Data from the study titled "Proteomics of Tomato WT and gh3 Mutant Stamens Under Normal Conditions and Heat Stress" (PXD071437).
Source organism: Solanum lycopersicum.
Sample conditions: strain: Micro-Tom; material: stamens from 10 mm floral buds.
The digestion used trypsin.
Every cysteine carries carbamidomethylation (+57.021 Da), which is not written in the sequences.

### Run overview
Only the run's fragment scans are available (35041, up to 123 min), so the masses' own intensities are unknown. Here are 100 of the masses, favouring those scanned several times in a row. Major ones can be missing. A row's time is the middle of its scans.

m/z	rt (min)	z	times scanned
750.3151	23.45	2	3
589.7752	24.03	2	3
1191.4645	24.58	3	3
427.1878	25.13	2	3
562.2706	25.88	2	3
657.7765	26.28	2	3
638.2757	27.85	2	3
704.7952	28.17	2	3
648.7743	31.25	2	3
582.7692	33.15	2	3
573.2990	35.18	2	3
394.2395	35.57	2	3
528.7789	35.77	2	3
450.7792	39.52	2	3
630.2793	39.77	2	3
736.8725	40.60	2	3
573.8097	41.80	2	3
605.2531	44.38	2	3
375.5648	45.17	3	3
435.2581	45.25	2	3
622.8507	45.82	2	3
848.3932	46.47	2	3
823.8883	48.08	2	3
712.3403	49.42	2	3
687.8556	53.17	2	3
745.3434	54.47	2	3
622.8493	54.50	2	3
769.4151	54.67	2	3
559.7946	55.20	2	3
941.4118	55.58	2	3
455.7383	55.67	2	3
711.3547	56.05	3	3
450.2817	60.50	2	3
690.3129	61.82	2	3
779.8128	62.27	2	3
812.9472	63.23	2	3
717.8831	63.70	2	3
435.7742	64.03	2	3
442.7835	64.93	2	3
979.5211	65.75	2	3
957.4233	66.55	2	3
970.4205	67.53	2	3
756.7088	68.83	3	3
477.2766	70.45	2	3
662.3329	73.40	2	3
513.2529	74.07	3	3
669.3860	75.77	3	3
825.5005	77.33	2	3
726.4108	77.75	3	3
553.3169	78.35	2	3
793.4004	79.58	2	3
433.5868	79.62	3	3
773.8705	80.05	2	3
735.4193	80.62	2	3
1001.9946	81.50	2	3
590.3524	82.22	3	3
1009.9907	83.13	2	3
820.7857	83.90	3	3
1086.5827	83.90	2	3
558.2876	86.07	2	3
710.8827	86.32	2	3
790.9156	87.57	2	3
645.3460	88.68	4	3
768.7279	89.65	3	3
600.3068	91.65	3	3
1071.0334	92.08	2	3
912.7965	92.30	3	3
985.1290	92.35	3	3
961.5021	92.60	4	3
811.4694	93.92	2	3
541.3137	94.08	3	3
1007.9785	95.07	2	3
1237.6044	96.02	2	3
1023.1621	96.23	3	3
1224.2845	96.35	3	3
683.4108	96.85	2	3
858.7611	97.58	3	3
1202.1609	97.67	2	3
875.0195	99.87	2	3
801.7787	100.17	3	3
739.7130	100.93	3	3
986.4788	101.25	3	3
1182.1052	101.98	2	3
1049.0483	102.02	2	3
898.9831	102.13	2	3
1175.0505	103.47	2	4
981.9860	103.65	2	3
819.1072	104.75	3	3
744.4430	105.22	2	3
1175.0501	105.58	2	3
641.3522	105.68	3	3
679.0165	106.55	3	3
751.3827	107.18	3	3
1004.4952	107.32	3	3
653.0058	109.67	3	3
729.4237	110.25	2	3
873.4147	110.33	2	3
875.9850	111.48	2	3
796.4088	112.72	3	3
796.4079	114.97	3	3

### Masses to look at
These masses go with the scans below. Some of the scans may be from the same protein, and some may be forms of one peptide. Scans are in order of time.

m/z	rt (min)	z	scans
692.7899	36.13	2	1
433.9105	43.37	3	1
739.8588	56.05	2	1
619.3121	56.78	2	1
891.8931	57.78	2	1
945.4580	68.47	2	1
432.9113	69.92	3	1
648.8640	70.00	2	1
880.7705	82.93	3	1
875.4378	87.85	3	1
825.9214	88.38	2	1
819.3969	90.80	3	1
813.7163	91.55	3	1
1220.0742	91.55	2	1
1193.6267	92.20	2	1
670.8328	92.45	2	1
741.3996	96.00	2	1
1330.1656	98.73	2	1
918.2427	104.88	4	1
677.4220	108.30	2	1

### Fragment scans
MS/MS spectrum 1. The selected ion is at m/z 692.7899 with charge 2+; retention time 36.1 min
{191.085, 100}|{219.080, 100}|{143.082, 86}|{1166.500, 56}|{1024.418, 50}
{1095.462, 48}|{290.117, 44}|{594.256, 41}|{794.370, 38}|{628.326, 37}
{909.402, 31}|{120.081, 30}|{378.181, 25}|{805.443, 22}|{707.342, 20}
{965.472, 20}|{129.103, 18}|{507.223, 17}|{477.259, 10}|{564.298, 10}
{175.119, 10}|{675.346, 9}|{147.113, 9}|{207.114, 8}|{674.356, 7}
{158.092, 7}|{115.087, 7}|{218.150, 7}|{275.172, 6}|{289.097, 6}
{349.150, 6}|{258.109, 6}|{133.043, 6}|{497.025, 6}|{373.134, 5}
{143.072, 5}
Assigned peaks:
m/z 147.11: y1
m/z 218.15: y2
m/z 378.18: y3
m/z 507.22: y4
m/z 594.26: y5
m/z 707.34: y6
m/z 794.37: y7
m/z 909.40: y8
m/z 1024.42: y9
m/z 1095.46: y10
m/z 1166.50: y11
m/z 219.08: b2
m/z 290.12: b3
m/z 129.10: y1-H2O
m/z 191.09: a2
m/z 115.09: int AA-CO
m/z 143.08: int AA
m/z 258.11: int AAD
m/z 373.13: int AADD
m/z 133.04: imm(C(cam))
ID: SMAADDSLSECAK
Confidence: 0.99
From: procollagen-proline 4-dioxygenase (LOC101244118, A0A3Q7F1K2)

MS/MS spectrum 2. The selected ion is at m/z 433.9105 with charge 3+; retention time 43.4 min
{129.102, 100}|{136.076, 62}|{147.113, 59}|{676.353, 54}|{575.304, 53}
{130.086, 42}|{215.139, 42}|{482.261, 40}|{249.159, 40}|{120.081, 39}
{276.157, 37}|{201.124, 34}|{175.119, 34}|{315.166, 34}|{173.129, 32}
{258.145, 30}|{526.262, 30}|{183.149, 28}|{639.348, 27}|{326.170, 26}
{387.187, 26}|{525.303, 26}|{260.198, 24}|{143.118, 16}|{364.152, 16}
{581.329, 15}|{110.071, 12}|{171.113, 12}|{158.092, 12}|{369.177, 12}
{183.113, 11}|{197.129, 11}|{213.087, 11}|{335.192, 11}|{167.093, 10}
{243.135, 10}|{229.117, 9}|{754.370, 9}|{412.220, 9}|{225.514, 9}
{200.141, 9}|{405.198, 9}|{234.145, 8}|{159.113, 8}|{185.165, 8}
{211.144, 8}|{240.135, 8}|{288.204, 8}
Assigned peaks:
m/z 147.11: y1
m/z 276.16: y2
m/z 405.20: y3
m/z 575.30: y5
m/z 676.35: y6
m/z 200.14: b2
m/z 315.17: b3
m/z 412.22: b4
m/z 525.30: b5
m/z 129.10: y1-H2O
m/z 130.09: y1-NH3
m/z 258.15: y2-H2O
m/z 387.19: y3-H2O
m/z 183.11: b2-NH3
m/z 326.17: int DPI
ID: AKDPIVTGIEEK
Confidence: 0.99
From: procollagen-proline 4-dioxygenase (LOC101244118, A0A3Q7F1K2)

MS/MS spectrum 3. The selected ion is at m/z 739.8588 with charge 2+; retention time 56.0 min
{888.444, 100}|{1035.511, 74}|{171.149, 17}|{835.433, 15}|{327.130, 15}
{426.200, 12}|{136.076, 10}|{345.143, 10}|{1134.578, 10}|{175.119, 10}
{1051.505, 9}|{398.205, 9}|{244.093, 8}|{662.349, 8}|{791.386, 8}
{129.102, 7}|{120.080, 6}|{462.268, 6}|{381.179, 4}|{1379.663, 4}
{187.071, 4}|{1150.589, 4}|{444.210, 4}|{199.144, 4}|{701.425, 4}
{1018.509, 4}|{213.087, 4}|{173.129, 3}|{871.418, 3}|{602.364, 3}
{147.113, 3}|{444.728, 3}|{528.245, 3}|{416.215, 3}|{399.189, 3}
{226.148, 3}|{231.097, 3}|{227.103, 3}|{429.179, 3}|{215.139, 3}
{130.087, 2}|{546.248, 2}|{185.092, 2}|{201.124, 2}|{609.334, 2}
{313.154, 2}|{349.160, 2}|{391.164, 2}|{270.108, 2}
Assigned peaks:
m/z 175.12: y1
m/z 462.27: y4
m/z 662.35: y6
m/z 791.39: y7
m/z 888.44: y8
m/z 444.73: y8++
m/z 1035.51: y9
m/z 1134.58: y10
m/z 244.09: b3
m/z 345.14: b4
m/z 444.21: b5
m/z 871.42: y8-NH3
m/z 327.13: b4-H2O
m/z 426.20: b5-H2O
m/z 416.22: a5
m/z 173.13: int TV-CO
m/z 187.07: int GE
m/z 201.12: int TV
m/z 213.09: int ET-H2O
m/z 227.10: int PE
m/z 231.10: int ET
m/z 120.08: imm(F)
ID: GGETVFPEAEVSTR
Confidence: 0.99
From: procollagen-proline 4-dioxygenase (LOC101244118, A0A3Q7F1K2)

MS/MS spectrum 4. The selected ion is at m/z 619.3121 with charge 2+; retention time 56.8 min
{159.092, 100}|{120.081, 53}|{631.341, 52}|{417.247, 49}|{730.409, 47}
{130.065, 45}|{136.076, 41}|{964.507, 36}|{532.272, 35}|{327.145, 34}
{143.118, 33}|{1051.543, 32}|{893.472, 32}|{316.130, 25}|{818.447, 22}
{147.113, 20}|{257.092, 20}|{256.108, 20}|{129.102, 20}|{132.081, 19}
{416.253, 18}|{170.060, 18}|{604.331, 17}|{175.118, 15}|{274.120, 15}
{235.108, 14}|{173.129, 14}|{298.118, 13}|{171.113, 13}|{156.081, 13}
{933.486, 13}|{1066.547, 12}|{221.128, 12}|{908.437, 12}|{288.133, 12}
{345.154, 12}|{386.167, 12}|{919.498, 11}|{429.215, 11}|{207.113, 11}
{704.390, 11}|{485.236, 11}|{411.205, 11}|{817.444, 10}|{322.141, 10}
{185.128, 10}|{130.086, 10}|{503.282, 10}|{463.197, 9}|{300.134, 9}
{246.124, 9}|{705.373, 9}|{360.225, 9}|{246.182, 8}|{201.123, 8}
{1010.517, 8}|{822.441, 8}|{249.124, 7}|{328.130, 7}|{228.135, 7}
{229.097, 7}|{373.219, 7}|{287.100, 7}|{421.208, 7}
Assigned peaks:
m/z 147.11: y1
m/z 246.18: y2
m/z 360.23: y3
m/z 417.25: y4
m/z 532.27: y5
m/z 631.34: y6
m/z 730.41: y7
m/z 893.47: y8
m/z 964.51: y9
m/z 1051.54: y10
m/z 274.12: b2
m/z 345.15: b3
m/z 129.10: y1-H2O
m/z 130.09: y1-NH3
m/z 256.11: b2-H2O
m/z 327.15: b3-H2O
m/z 246.12: a2
m/z 207.11: int AY-CO
m/z 235.11: int AY
m/z 287.10: int DGN
m/z 322.14: int SAY
m/z 386.17: int VDGN
m/z 421.21: int SAYV
m/z 136.08: imm(Y)
m/z 159.09: imm(W)
ID: WSAYVVDGNVK
Confidence: 0.99
From: Glutaredoxin-dependent peroxiredoxin (LOC101251323, A0A3Q7EHP3)
Probable second peptide in the scan: GIFTNVTSPTAK, 2+, precursor 618.34. Ions: b2 171.11, y4 416.25, y5 503.28, y6 604.33, y8 817.44

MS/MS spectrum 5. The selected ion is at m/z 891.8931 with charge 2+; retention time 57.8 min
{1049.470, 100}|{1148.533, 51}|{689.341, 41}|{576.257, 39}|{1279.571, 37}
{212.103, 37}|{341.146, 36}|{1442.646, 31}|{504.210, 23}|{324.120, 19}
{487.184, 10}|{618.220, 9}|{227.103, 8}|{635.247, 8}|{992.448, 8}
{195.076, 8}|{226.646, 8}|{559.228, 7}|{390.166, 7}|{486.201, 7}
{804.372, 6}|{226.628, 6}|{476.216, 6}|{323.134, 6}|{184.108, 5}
Assigned peaks:
m/z 576.26: y5
m/z 689.34: y6
m/z 804.37: y7
m/z 992.45: y9
m/z 1049.47: y10
m/z 1148.53: y11
m/z 1279.57: y12
m/z 1442.65: y13
m/z 212.10: b2
m/z 341.15: b3
m/z 504.21: b4
m/z 635.25: b5
m/z 559.23: y5-NH3
m/z 195.08: b2-NH3
m/z 323.13: b3-H2O
m/z 324.12: b3-NH3
m/z 486.20: b4-H2O
m/z 487.18: b4-NH3
m/z 618.22: b5-NH3
m/z 184.11: a2
m/z 476.22: a4
m/z 227.10: int PE
m/z 390.17: int PEY
ID: NPEYMVGSTDLPGSCR
Confidence: 0.99
From: procollagen-proline 4-dioxygenase (LOC101244118, A0A3Q7F1K2)

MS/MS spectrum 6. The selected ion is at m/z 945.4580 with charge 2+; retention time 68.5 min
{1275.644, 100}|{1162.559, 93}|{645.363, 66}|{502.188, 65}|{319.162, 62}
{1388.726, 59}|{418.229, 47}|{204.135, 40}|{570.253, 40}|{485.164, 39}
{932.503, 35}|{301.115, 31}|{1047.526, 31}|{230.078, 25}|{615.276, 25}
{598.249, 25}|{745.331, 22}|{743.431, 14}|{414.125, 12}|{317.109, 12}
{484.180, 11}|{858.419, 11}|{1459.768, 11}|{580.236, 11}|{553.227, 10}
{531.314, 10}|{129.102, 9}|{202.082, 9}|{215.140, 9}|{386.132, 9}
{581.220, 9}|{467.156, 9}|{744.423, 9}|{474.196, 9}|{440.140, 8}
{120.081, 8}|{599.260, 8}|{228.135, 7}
Assigned peaks:
m/z 204.14: y2
m/z 319.16: y3
m/z 418.23: y4
m/z 531.31: y5
m/z 645.36: y6
m/z 744.42: y7
m/z 932.50: y9
m/z 1047.53: y10
m/z 1162.56: y11
m/z 1275.64: y12
m/z 1388.73: y13
m/z 1459.77: y14
m/z 202.08: b2
m/z 317.11: b3
m/z 502.19: b5
m/z 615.28: b6
m/z 129.10: y1-H2O
m/z 414.13: b4-NH3
m/z 484.18: b5-H2O
m/z 485.16: b5-NH3
m/z 598.25: b6-NH3
m/z 474.20: a5
m/z 228.14: int NI
m/z 230.08: int ND
m/z 301.12: int DNA
ID: SNDNALLDDSTVNIVDGK
Confidence: 0.99
From: ADP-ribosylation factor GTPase-activating protein AGD12-like (LOC101267752, A0A3Q7FGZ0)

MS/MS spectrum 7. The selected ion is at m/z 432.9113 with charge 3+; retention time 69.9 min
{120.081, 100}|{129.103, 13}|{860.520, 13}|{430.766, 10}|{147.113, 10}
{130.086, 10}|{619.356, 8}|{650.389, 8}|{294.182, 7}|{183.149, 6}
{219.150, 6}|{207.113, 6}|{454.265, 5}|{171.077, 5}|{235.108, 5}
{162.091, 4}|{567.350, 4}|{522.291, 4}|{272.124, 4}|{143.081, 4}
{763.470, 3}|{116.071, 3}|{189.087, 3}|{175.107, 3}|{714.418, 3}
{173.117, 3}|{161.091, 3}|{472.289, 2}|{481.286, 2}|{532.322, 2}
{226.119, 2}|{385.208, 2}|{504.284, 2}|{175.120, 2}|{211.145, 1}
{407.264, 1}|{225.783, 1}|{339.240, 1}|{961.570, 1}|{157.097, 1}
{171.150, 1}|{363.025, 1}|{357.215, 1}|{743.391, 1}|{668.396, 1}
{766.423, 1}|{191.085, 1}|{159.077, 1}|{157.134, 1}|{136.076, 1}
Assigned peaks:
m/z 147.11: y1
m/z 294.18: y2
m/z 407.26: y3
m/z 522.29: y4
m/z 650.39: y5
m/z 763.47: y6
m/z 860.52: y7
m/z 430.77: y7++
m/z 961.57: y8
m/z 481.29: y8++
m/z 235.11: b2
m/z 129.10: y1-H2O
m/z 130.09: y1-NH3
m/z 504.28: y4-H2O
m/z 472.29: y8-H2O++
m/z 207.11: a2
m/z 161.09: int ST-CO
m/z 171.08: int ST-H2O
m/z 183.15: int PI-CO
m/z 189.09: int ST
m/z 211.15: int PI
m/z 339.24: int PIK
m/z 357.22: int IKD
m/z 454.27: int PIKD
m/z 567.35: int PIKDI
m/z 714.42: int PIKDIF
m/z 120.08: imm(F)
ID: FSTTPIKDIFK
Confidence: 0.99
From: Glutaredoxin-dependent peroxiredoxin (LOC101251323, A0A3Q7EHP3)

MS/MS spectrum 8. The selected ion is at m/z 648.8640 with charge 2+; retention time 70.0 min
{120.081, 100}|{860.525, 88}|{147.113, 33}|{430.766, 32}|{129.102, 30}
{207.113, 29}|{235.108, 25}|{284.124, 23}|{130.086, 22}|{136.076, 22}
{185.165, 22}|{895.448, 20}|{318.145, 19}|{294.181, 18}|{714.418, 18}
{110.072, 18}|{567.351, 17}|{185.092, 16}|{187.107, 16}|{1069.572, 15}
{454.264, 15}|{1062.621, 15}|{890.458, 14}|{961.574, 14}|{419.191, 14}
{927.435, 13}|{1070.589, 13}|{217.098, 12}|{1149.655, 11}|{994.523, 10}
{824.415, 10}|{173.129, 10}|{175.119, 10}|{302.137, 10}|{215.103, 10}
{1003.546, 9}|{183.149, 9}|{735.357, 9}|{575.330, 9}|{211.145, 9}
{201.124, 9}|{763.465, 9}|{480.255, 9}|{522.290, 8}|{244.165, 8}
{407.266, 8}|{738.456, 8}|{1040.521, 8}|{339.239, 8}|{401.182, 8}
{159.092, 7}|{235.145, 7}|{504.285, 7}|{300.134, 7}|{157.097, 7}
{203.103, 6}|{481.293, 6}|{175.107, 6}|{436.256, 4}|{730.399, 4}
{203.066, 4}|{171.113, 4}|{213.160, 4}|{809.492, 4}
The same neutral mass as scan 7, in a different charge state and at about the same time. Recurring here: that scan's y2, y3, y4, y6, y7, y7++, y8 and y8++.
Assigned peaks:
m/z 147.11: y1
m/z 294.18: y2
m/z 407.27: y3
m/z 522.29: y4
m/z 763.47: y6
m/z 860.53: y7
m/z 430.77: y7++
m/z 961.57: y8
m/z 481.29: y8++
m/z 1062.62: y9
m/z 1149.66: y10
m/z 575.33: y10++
m/z 235.11: b2
m/z 890.46: b8
m/z 1003.55: b9
m/z 129.10: y1-H2O
m/z 130.09: y1-NH3
m/z 504.29: y4-H2O
m/z 217.10: b2-H2O
m/z 318.15: b3-H2O
m/z 419.19: b4-H2O
m/z 207.11: a2
m/z 175.11: int TT-CO
m/z 183.15: int PI-CO
m/z 185.09: int TT-H2O
m/z 203.10: int TT
m/z 211.15: int PI
m/z 339.24: int PIK
m/z 454.26: int PIKD
m/z 567.35: int PIKDI
m/z 714.42: int PIKDIF
m/z 120.08: imm(F)
ID: FSTTPIKDIFK
Confidence: 0.99
From: Glutaredoxin-dependent peroxiredoxin (LOC101251323, A0A3Q7EHP3)

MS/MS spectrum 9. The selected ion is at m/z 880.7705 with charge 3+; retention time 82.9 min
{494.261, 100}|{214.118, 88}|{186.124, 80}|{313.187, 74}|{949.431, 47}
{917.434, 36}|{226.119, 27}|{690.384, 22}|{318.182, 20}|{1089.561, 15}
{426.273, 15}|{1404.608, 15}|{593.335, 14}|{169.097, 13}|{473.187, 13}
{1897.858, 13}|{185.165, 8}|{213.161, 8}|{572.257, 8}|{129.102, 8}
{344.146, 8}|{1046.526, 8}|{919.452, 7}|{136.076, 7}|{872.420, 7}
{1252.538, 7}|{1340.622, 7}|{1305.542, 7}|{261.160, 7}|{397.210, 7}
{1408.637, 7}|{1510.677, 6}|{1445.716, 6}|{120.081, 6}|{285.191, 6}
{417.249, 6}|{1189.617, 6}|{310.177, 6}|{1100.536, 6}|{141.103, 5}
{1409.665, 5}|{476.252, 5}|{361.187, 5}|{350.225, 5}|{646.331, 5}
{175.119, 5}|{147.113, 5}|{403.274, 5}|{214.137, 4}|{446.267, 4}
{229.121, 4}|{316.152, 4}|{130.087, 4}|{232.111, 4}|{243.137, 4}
Assigned peaks:
m/z 147.11: y1
m/z 310.18: y2
m/z 397.21: y3
m/z 494.26: y4
m/z 593.34: y5
m/z 1252.54: y10
m/z 1408.64: y12
m/z 1897.86: y17
m/z 949.43: y17++
m/z 214.12: b2
m/z 313.19: b3
m/z 426.27: b4
m/z 129.10: y1-H2O
m/z 130.09: y1-NH3
m/z 476.25: y4-H2O
m/z 917.43: y17-CH4SO++
m/z 186.12: a2
m/z 285.19: a3
m/z 185.17: int VI-CO
m/z 213.16: int VI
m/z 226.12: int PGA
m/z 261.16: int IF
m/z 318.18: int IFG
m/z 417.25: int VIFG
m/z 120.08: imm(F)
m/z 136.08: imm(Y)
ID: NVVIFGLPGAYTGVCSM[+15.9949]QHVPSYK
Confidence: 0.90
From: Glutaredoxin-dependent peroxiredoxin (LOC101251323, A0A3Q7EHP3)
Probable second peptide in the scan: DDIEVVAVNDPFIDAK, 2+, precursor 880.44. Ions: b3 344.15, b4 473.19, b5 572.26, y6 690.38, y8 919.45, y10 1089.56

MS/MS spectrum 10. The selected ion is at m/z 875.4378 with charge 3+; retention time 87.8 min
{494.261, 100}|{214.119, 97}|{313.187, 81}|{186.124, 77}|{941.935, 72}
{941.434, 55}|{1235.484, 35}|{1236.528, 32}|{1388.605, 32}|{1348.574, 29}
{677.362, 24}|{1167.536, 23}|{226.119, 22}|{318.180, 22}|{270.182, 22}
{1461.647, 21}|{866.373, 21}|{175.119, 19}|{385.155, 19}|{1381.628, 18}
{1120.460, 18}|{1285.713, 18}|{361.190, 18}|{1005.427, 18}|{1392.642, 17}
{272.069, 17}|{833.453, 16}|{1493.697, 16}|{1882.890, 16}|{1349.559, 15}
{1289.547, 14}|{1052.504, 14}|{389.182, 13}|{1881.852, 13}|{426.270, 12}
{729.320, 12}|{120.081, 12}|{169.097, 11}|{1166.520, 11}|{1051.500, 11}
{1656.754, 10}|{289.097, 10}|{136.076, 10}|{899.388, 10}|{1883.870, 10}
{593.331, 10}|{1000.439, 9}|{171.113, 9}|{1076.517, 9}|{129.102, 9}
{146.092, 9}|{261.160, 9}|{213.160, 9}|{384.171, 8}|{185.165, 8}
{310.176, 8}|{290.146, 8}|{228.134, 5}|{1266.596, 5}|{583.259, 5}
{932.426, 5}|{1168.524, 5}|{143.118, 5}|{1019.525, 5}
Compared with scan 9, the neutral mass is about 16.00 Da lighter. Recurring here: that scan's b2, b3, b4, y2, y4 and y5. Shifted by that mass, divided by the ion's charge: that scan's y12 to 1392.64, y17 to 1881.85, y17++ to 941.43.
Assigned peaks:
m/z 310.18: y2
m/z 494.26: y4
m/z 593.33: y5
m/z 1076.52: y9
m/z 1392.64: y12
m/z 1493.70: y13
m/z 1656.75: y14
m/z 1881.85: y17
m/z 941.43: y17++
m/z 214.12: b2
m/z 313.19: b3
m/z 426.27: b4
m/z 129.10: y1-H2O
m/z 932.43: y17-H2O++
m/z 186.12: a2
m/z 143.12: int GL-CO
m/z 171.11: int GL
m/z 185.17: int VI-CO
m/z 213.16: int VI
m/z 226.12: int PGA
m/z 261.16: int IF
m/z 318.18: int IFG
m/z 389.18: int PGAY
m/z 120.08: imm(F)
m/z 136.08: imm(Y)
m/z 941.94: y17++ iso1
ID: NVVIFGLPGAYTGVCSMQHVPSYK
Confidence: 0.99
From: Glutaredoxin-dependent peroxiredoxin (LOC101251323, A0A3Q7EHP3)

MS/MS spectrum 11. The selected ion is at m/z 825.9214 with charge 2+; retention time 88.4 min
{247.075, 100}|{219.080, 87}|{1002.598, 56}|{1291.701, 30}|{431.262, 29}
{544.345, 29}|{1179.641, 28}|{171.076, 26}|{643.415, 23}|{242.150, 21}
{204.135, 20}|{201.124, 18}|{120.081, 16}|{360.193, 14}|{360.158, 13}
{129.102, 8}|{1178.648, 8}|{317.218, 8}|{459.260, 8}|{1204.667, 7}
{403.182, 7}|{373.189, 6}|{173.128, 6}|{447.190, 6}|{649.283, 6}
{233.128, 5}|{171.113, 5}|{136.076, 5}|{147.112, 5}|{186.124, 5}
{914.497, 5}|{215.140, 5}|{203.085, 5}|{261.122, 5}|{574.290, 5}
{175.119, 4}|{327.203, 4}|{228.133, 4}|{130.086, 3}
Assigned peaks:
m/z 147.11: y1
m/z 204.14: y2
m/z 317.22: y3
m/z 431.26: y4
m/z 544.35: y5
m/z 643.42: y6
m/z 1002.60: y9
m/z 1204.67: y11
m/z 1291.70: y12
m/z 247.08: b2
m/z 360.16: b3
m/z 447.19: b4
m/z 129.10: y1-H2O
m/z 130.09: y1-NH3
m/z 186.12: y2-H2O
m/z 219.08: a2
m/z 171.11: int LG
m/z 173.13: int LS-CO
m/z 201.12: int LS
m/z 228.13: int LN
m/z 233.13: int PY-CO
m/z 261.12: int PY
m/z 327.20: int VLN
m/z 360.19: int PYV
m/z 403.18: int LSSD
m/z 459.26: int PYVV
m/z 136.08: imm(Y)
ID: DMLSSDPYVVLNLGK
Confidence: 0.99
From: ADP-ribosylation factor GTPase-activating protein AGD12-like (LOC101267752, A0A3Q7FGZ0)

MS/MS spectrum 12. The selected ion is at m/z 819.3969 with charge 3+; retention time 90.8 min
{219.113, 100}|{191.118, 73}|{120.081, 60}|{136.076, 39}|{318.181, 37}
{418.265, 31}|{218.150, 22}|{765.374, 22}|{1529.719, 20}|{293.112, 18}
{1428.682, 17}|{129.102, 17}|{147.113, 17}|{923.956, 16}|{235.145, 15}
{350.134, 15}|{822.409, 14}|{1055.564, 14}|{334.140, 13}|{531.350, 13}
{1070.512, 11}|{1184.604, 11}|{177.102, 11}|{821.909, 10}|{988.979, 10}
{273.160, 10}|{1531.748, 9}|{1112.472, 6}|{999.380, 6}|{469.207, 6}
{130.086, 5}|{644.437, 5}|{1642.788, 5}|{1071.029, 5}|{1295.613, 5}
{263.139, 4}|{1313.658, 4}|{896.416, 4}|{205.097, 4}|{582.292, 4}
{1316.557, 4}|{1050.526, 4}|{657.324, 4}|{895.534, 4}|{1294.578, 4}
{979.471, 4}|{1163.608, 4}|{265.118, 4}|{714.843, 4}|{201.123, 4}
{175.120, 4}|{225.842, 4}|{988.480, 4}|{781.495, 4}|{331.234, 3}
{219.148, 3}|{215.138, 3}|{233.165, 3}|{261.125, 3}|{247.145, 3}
Assigned peaks:
m/z 147.11: y1
m/z 218.15: y2
m/z 331.23: y3
m/z 418.27: y4
m/z 531.35: y5
m/z 644.44: y6
m/z 781.50: y7
m/z 895.53: y8
m/z 1055.56: y9
m/z 1184.60: y10
m/z 1313.66: y11
m/z 657.32: y11++
m/z 1428.68: y12
m/z 714.84: y12++
m/z 1529.72: y13
m/z 765.37: y13++
m/z 1642.79: y14
m/z 821.91: y14++
m/z 923.96: y16++
m/z 988.48: y17++
m/z 219.11: b2
m/z 318.18: b3
m/z 129.10: y1-H2O
m/z 130.09: y1-NH3
m/z 201.12: y2-NH3
m/z 979.47: y17-H2O++
m/z 191.12: a2
m/z 177.10: int GF-CO
m/z 205.10: int GF
m/z 215.14: int LT
m/z 219.15: int FV-CO
m/z 235.15: int VY-CO
m/z 247.15: int FV
m/z 263.14: int VY
m/z 265.12: int YE-CO
m/z 293.11: int YE
m/z 334.14: int EGF
m/z 350.13: int YEG
m/z 120.08: imm(F)
m/z 136.08: imm(Y)
m/z 822.41: y14++ iso1
ID: AFVYEGFLTDEECNHLISLAK
Confidence: 0.99
From: procollagen-proline 4-dioxygenase (LOC101244118, A0A3Q7F1K2)

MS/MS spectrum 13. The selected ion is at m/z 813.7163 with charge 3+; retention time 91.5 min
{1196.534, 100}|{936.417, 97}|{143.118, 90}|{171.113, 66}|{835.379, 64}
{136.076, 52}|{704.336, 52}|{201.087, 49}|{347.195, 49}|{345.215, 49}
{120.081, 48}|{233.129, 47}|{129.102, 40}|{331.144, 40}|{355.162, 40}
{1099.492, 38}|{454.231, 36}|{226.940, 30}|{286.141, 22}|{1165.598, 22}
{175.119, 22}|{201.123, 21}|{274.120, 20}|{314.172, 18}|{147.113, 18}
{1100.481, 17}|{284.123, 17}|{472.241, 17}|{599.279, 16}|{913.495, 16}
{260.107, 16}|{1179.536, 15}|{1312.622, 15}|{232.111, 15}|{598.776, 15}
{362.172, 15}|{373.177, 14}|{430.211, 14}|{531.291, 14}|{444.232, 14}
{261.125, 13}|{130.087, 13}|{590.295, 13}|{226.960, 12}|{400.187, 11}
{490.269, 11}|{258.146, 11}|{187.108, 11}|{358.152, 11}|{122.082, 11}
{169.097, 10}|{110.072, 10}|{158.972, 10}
Assigned peaks:
m/z 147.11: y1
m/z 347.20: y3
m/z 590.30: y5
m/z 704.34: y6
m/z 835.38: y7
m/z 936.42: y8
m/z 1099.49: y9
m/z 1196.53: y10
m/z 598.78: y10++
m/z 171.11: b2
m/z 286.14: b3
m/z 373.18: b4
m/z 472.24: b5
m/z 129.10: y1-H2O
m/z 130.09: y1-NH3
m/z 355.16: b4-H2O
m/z 454.23: b5-H2O
m/z 143.12: a2
m/z 258.15: a3
m/z 169.10: int SV-H2O
m/z 187.11: int SV
m/z 201.09: int AE
m/z 232.11: int CV-CO
m/z 233.13: int PY-CO
m/z 260.11: int CV
m/z 261.13: int PY
m/z 274.12: int IC
m/z 331.14: int CVA
m/z 358.15: int NGW
m/z 362.17: int PYT
m/z 400.19: int AVND
m/z 430.21: int CVAV
m/z 444.23: int ICVA
m/z 136.08: imm(Y)
m/z 599.28: y10++ iso1
ID: GIDSVICVAVNDPYTMNGWAEK
Confidence: 0.99
From: Glutaredoxin-dependent peroxiredoxin (LOC101251323, A0A3Q7EHP3)

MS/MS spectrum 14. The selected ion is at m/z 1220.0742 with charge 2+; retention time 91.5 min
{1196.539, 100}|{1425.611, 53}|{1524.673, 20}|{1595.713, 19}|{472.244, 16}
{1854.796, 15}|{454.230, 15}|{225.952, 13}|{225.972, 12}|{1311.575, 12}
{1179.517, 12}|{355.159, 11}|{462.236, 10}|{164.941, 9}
Assigned peaks:
m/z 1196.54: y10
m/z 1311.58: y11
m/z 1425.61: y12
m/z 1524.67: y13
m/z 1595.71: y14
m/z 1854.80: y16
m/z 472.24: b5
m/z 1179.52: y10-NH3
m/z 355.16: b4-H2O
m/z 454.23: b5-H2O
ID: GIDSVICVAVNDPYTMNGWAEK
Confidence: 0.90
From: Glutaredoxin-dependent peroxiredoxin (LOC101251323, A0A3Q7EHP3)

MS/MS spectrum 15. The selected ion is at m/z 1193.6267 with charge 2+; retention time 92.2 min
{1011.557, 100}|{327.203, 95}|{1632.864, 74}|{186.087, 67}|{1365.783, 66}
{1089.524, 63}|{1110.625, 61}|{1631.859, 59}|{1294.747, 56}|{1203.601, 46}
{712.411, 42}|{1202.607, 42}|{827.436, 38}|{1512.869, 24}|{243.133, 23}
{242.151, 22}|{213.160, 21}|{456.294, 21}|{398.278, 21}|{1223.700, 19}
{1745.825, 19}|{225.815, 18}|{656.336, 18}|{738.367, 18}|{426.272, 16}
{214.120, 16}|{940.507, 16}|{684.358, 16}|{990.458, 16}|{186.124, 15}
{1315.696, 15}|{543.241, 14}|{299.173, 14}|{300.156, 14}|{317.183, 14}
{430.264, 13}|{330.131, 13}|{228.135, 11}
Assigned peaks:
m/z 317.18: y3
m/z 430.26: y4
m/z 1631.86: y16
m/z 213.16: b2
m/z 327.20: b3
m/z 426.27: b4
m/z 684.36: b6
m/z 242.15: y2-H2O
m/z 243.13: y2-NH3
m/z 299.17: y3-H2O
m/z 300.16: y3-NH3
m/z 940.51: y10-H2O
m/z 738.37: b7-NH3
m/z 656.34: b12-H2O++
m/z 398.28: a4
m/z 330.13: int EEA
m/z 1632.86: y16 iso1
ID: VLNVEEAPSDFKVSGGDVILGQI
Confidence: 0.90
From: Glutaredoxin-dependent peroxiredoxin (LOC101251323, A0A3Q7EHP3)

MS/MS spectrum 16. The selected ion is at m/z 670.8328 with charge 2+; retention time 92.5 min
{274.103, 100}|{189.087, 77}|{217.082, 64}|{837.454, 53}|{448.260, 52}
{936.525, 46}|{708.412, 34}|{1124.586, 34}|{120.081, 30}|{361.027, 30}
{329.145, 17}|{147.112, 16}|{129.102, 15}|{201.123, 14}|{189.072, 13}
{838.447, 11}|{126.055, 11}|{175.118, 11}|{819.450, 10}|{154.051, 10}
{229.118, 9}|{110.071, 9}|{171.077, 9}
Assigned peaks:
m/z 147.11: y1
m/z 448.26: y4
m/z 708.41: y6
m/z 837.45: y7
m/z 936.53: y8
m/z 1124.59: y10
m/z 217.08: b2
m/z 274.10: b3
m/z 129.10: y1-H2O
m/z 819.45: y7-H2O
m/z 189.09: a2
m/z 201.12: int VE-CO
m/z 229.12: int VE
m/z 120.08: imm(F)
ID: SEGMVEFIGMLK
Confidence: 0.99
From: ADP-ribosylation factor GTPase-activating protein AGD12-like (LOC101267752, A0A3Q7FGZ0)

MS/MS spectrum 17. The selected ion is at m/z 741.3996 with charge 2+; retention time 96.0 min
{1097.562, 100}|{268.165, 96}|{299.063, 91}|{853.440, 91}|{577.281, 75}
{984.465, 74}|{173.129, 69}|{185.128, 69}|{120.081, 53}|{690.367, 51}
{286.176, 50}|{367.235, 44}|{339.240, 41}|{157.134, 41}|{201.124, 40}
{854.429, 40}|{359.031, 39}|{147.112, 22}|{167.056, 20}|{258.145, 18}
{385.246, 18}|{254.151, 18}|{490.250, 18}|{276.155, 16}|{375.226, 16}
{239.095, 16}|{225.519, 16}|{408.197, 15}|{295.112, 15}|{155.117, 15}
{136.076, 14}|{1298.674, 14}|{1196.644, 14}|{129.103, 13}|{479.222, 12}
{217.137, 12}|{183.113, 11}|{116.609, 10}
Assigned peaks:
m/z 147.11: y1
m/z 276.16: y2
m/z 375.23: y3
m/z 490.25: y4
m/z 577.28: y5
m/z 690.37: y6
m/z 853.44: y7
m/z 984.47: y8
m/z 1097.56: y9
m/z 1196.64: y10
m/z 185.13: b2
m/z 286.18: b3
m/z 385.25: b4
m/z 129.10: y1-H2O
m/z 258.15: y2-H2O
m/z 268.17: b3-H2O
m/z 367.24: b4-H2O
m/z 157.13: a2
m/z 173.13: int TV-CO
m/z 183.11: int TV-H2O
m/z 201.12: int TV
m/z 295.11: int MY
m/z 408.20: int LMY
m/z 136.08: imm(Y)
ID: LATVLMYLSDVEK
Confidence: 0.99
From: procollagen-proline 4-dioxygenase (LOC101244118, A0A3Q7F1K2)

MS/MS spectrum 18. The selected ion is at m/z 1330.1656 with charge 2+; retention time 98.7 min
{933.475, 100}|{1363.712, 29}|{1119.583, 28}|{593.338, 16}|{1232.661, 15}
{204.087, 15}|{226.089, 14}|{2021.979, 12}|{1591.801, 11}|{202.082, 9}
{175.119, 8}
Assigned peaks:
m/z 175.12: y1
m/z 593.34: y5
m/z 933.48: y8
m/z 1119.58: y10
m/z 1232.66: y11
m/z 1363.71: y12
m/z 1591.80: y14
m/z 202.08: b2
ID: SNLNPIWNEEVMLSVPQDYGVVR
Confidence: 0.90
From: ADP-ribosylation factor GTPase-activating protein AGD12-like (LOC101267752, A0A3Q7FGZ0)

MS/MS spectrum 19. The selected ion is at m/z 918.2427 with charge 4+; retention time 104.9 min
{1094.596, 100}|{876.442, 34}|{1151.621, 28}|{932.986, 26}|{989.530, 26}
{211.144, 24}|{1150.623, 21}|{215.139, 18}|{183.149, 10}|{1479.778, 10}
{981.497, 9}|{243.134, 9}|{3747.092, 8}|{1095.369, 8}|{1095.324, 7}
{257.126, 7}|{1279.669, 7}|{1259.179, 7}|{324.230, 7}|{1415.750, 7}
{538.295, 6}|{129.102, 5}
Assigned peaks:
m/z 981.50: y7
m/z 876.44: y15++
m/z 932.99: y16++
m/z 989.53: y17++
m/z 1094.60: y19++
m/z 1259.18: y22++
m/z 243.13: b2
m/z 215.14: a2
m/z 183.15: int IP-CO
m/z 211.14: int IP
m/z 324.23: int IPI
ID: EIIEKENPSITN[+0.9840]IPILLSGSPITLDYLCDRVR
Confidence: 0.40
Competing matches: EIIEKENPSITNIPILLSGSPITLDYLCDRVR isolated at M+1 (0.10); EIIEKEN[+0.9840]PSITNIPILLSGSPITLDYLCDRVR (0.05)
A deamidated peptide is hard to tell from a heavier isotope of the unmodified one.
From: Wound-induced proteinase inhibitor 1 (PIIF, P05118), if the peptide is right

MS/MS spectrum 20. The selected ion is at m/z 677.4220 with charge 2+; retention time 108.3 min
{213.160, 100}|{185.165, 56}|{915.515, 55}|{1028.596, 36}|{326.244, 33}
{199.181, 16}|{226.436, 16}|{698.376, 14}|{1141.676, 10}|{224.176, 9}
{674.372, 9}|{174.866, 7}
Assigned peaks:
m/z 674.37: y6
m/z 915.52: y9
m/z 1028.60: y10
m/z 1141.68: y11
m/z 213.16: b2
m/z 326.24: b3
m/z 185.17: a2
ID: LVIIGAIDDLLAK
Confidence: 0.90
From: 3-ketoacyl-CoA synthase (LOC101262214, A0A3Q7GF03)

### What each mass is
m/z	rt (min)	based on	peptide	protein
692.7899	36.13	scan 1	SMAADDSLSECAK	procollagen-proline 4-dioxygenase (A0A3Q7F1K2)
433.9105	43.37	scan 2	AKDPIVTGIEEK	procollagen-proline 4-dioxygenase (A0A3Q7F1K2)
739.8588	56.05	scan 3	GGETVFPEAEVSTR	procollagen-proline 4-dioxygenase (A0A3Q7F1K2)
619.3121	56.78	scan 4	WSAYVVDGNVK	Glutaredoxin-dependent peroxiredoxin (A0A3Q7EHP3)
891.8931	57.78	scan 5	NPEYMVGSTDLPGSCR	procollagen-proline 4-dioxygenase (A0A3Q7F1K2)
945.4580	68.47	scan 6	SNDNALLDDSTVNIVDGK	ADP-ribosylation factor GTPase-activating protein AGD12-like (A0A3Q7FGZ0)
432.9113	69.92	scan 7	FSTTPIKDIFK	Glutaredoxin-dependent peroxiredoxin (A0A3Q7EHP3)
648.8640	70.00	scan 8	FSTTPIKDIFK	Glutaredoxin-dependent peroxiredoxin (A0A3Q7EHP3)
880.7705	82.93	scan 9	NVVIFGLPGAYTGVCSM[+15.9949]QHVPSYK	Glutaredoxin-dependent peroxiredoxin (A0A3Q7EHP3)
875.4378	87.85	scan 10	NVVIFGLPGAYTGVCSMQHVPSYK	Glutaredoxin-dependent peroxiredoxin (A0A3Q7EHP3)
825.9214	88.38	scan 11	DMLSSDPYVVLNLGK	ADP-ribosylation factor GTPase-activating protein AGD12-like (A0A3Q7FGZ0)
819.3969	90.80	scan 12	AFVYEGFLTDEECNHLISLAK	procollagen-proline 4-dioxygenase (A0A3Q7F1K2)
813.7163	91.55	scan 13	GIDSVICVAVNDPYTMNGWAEK	Glutaredoxin-dependent peroxiredoxin (A0A3Q7EHP3)
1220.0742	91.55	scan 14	GIDSVICVAVNDPYTMNGWAEK	Glutaredoxin-dependent peroxiredoxin (A0A3Q7EHP3)
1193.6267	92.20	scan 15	VLNVEEAPSDFKVSGGDVILGQI	Glutaredoxin-dependent peroxiredoxin (A0A3Q7EHP3)
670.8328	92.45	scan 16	SEGMVEFIGMLK	ADP-ribosylation factor GTPase-activating protein AGD12-like (A0A3Q7FGZ0)
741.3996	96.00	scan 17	LATVLMYLSDVEK	procollagen-proline 4-dioxygenase (A0A3Q7F1K2)
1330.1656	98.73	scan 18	SNLNPIWNEEVMLSVPQDYGVVR	ADP-ribosylation factor GTPase-activating protein AGD12-like (A0A3Q7FGZ0)
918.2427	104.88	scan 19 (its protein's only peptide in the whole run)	EIIEKENPSITN[+0.9840]IPILLSGSPITLDYLCDRVR (only a guess)	PIIF, if the peptide is right (rests on one peptide)
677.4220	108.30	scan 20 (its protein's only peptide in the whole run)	LVIIGAIDDLLAK	3-ketoacyl-CoA synthase (A0A3Q7GF03) (rests on one peptide)

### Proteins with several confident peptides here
- Scans 1, 2, 3, 5, 12 and 17: 6 peptides of procollagen-proline 4-dioxygenase (LOC101244118, A0A3Q7F1K2). These scans cover residues 42-62, 94-105, 151-177, 180-192 and 274-289 of its 295 residues.
- Scans 4, 7, 8, 9, 10, 13, 14 and 15: 5 peptides of Glutaredoxin-dependent peroxiredoxin (LOC101251323, A0A3Q7EHP3). These scans cover residues 51-61, 64-87, 97-118 and 157-190 of its 190 residues.
- Scans 6, 11, 16 and 18: 4 peptides of ADP-ribosylation factor GTPase-activating protein AGD12-like (LOC101267752, A0A3Q7FGZ0). These scans cover residues 167-178, 191-205, 215-237 and 286-303 of its 331 residues.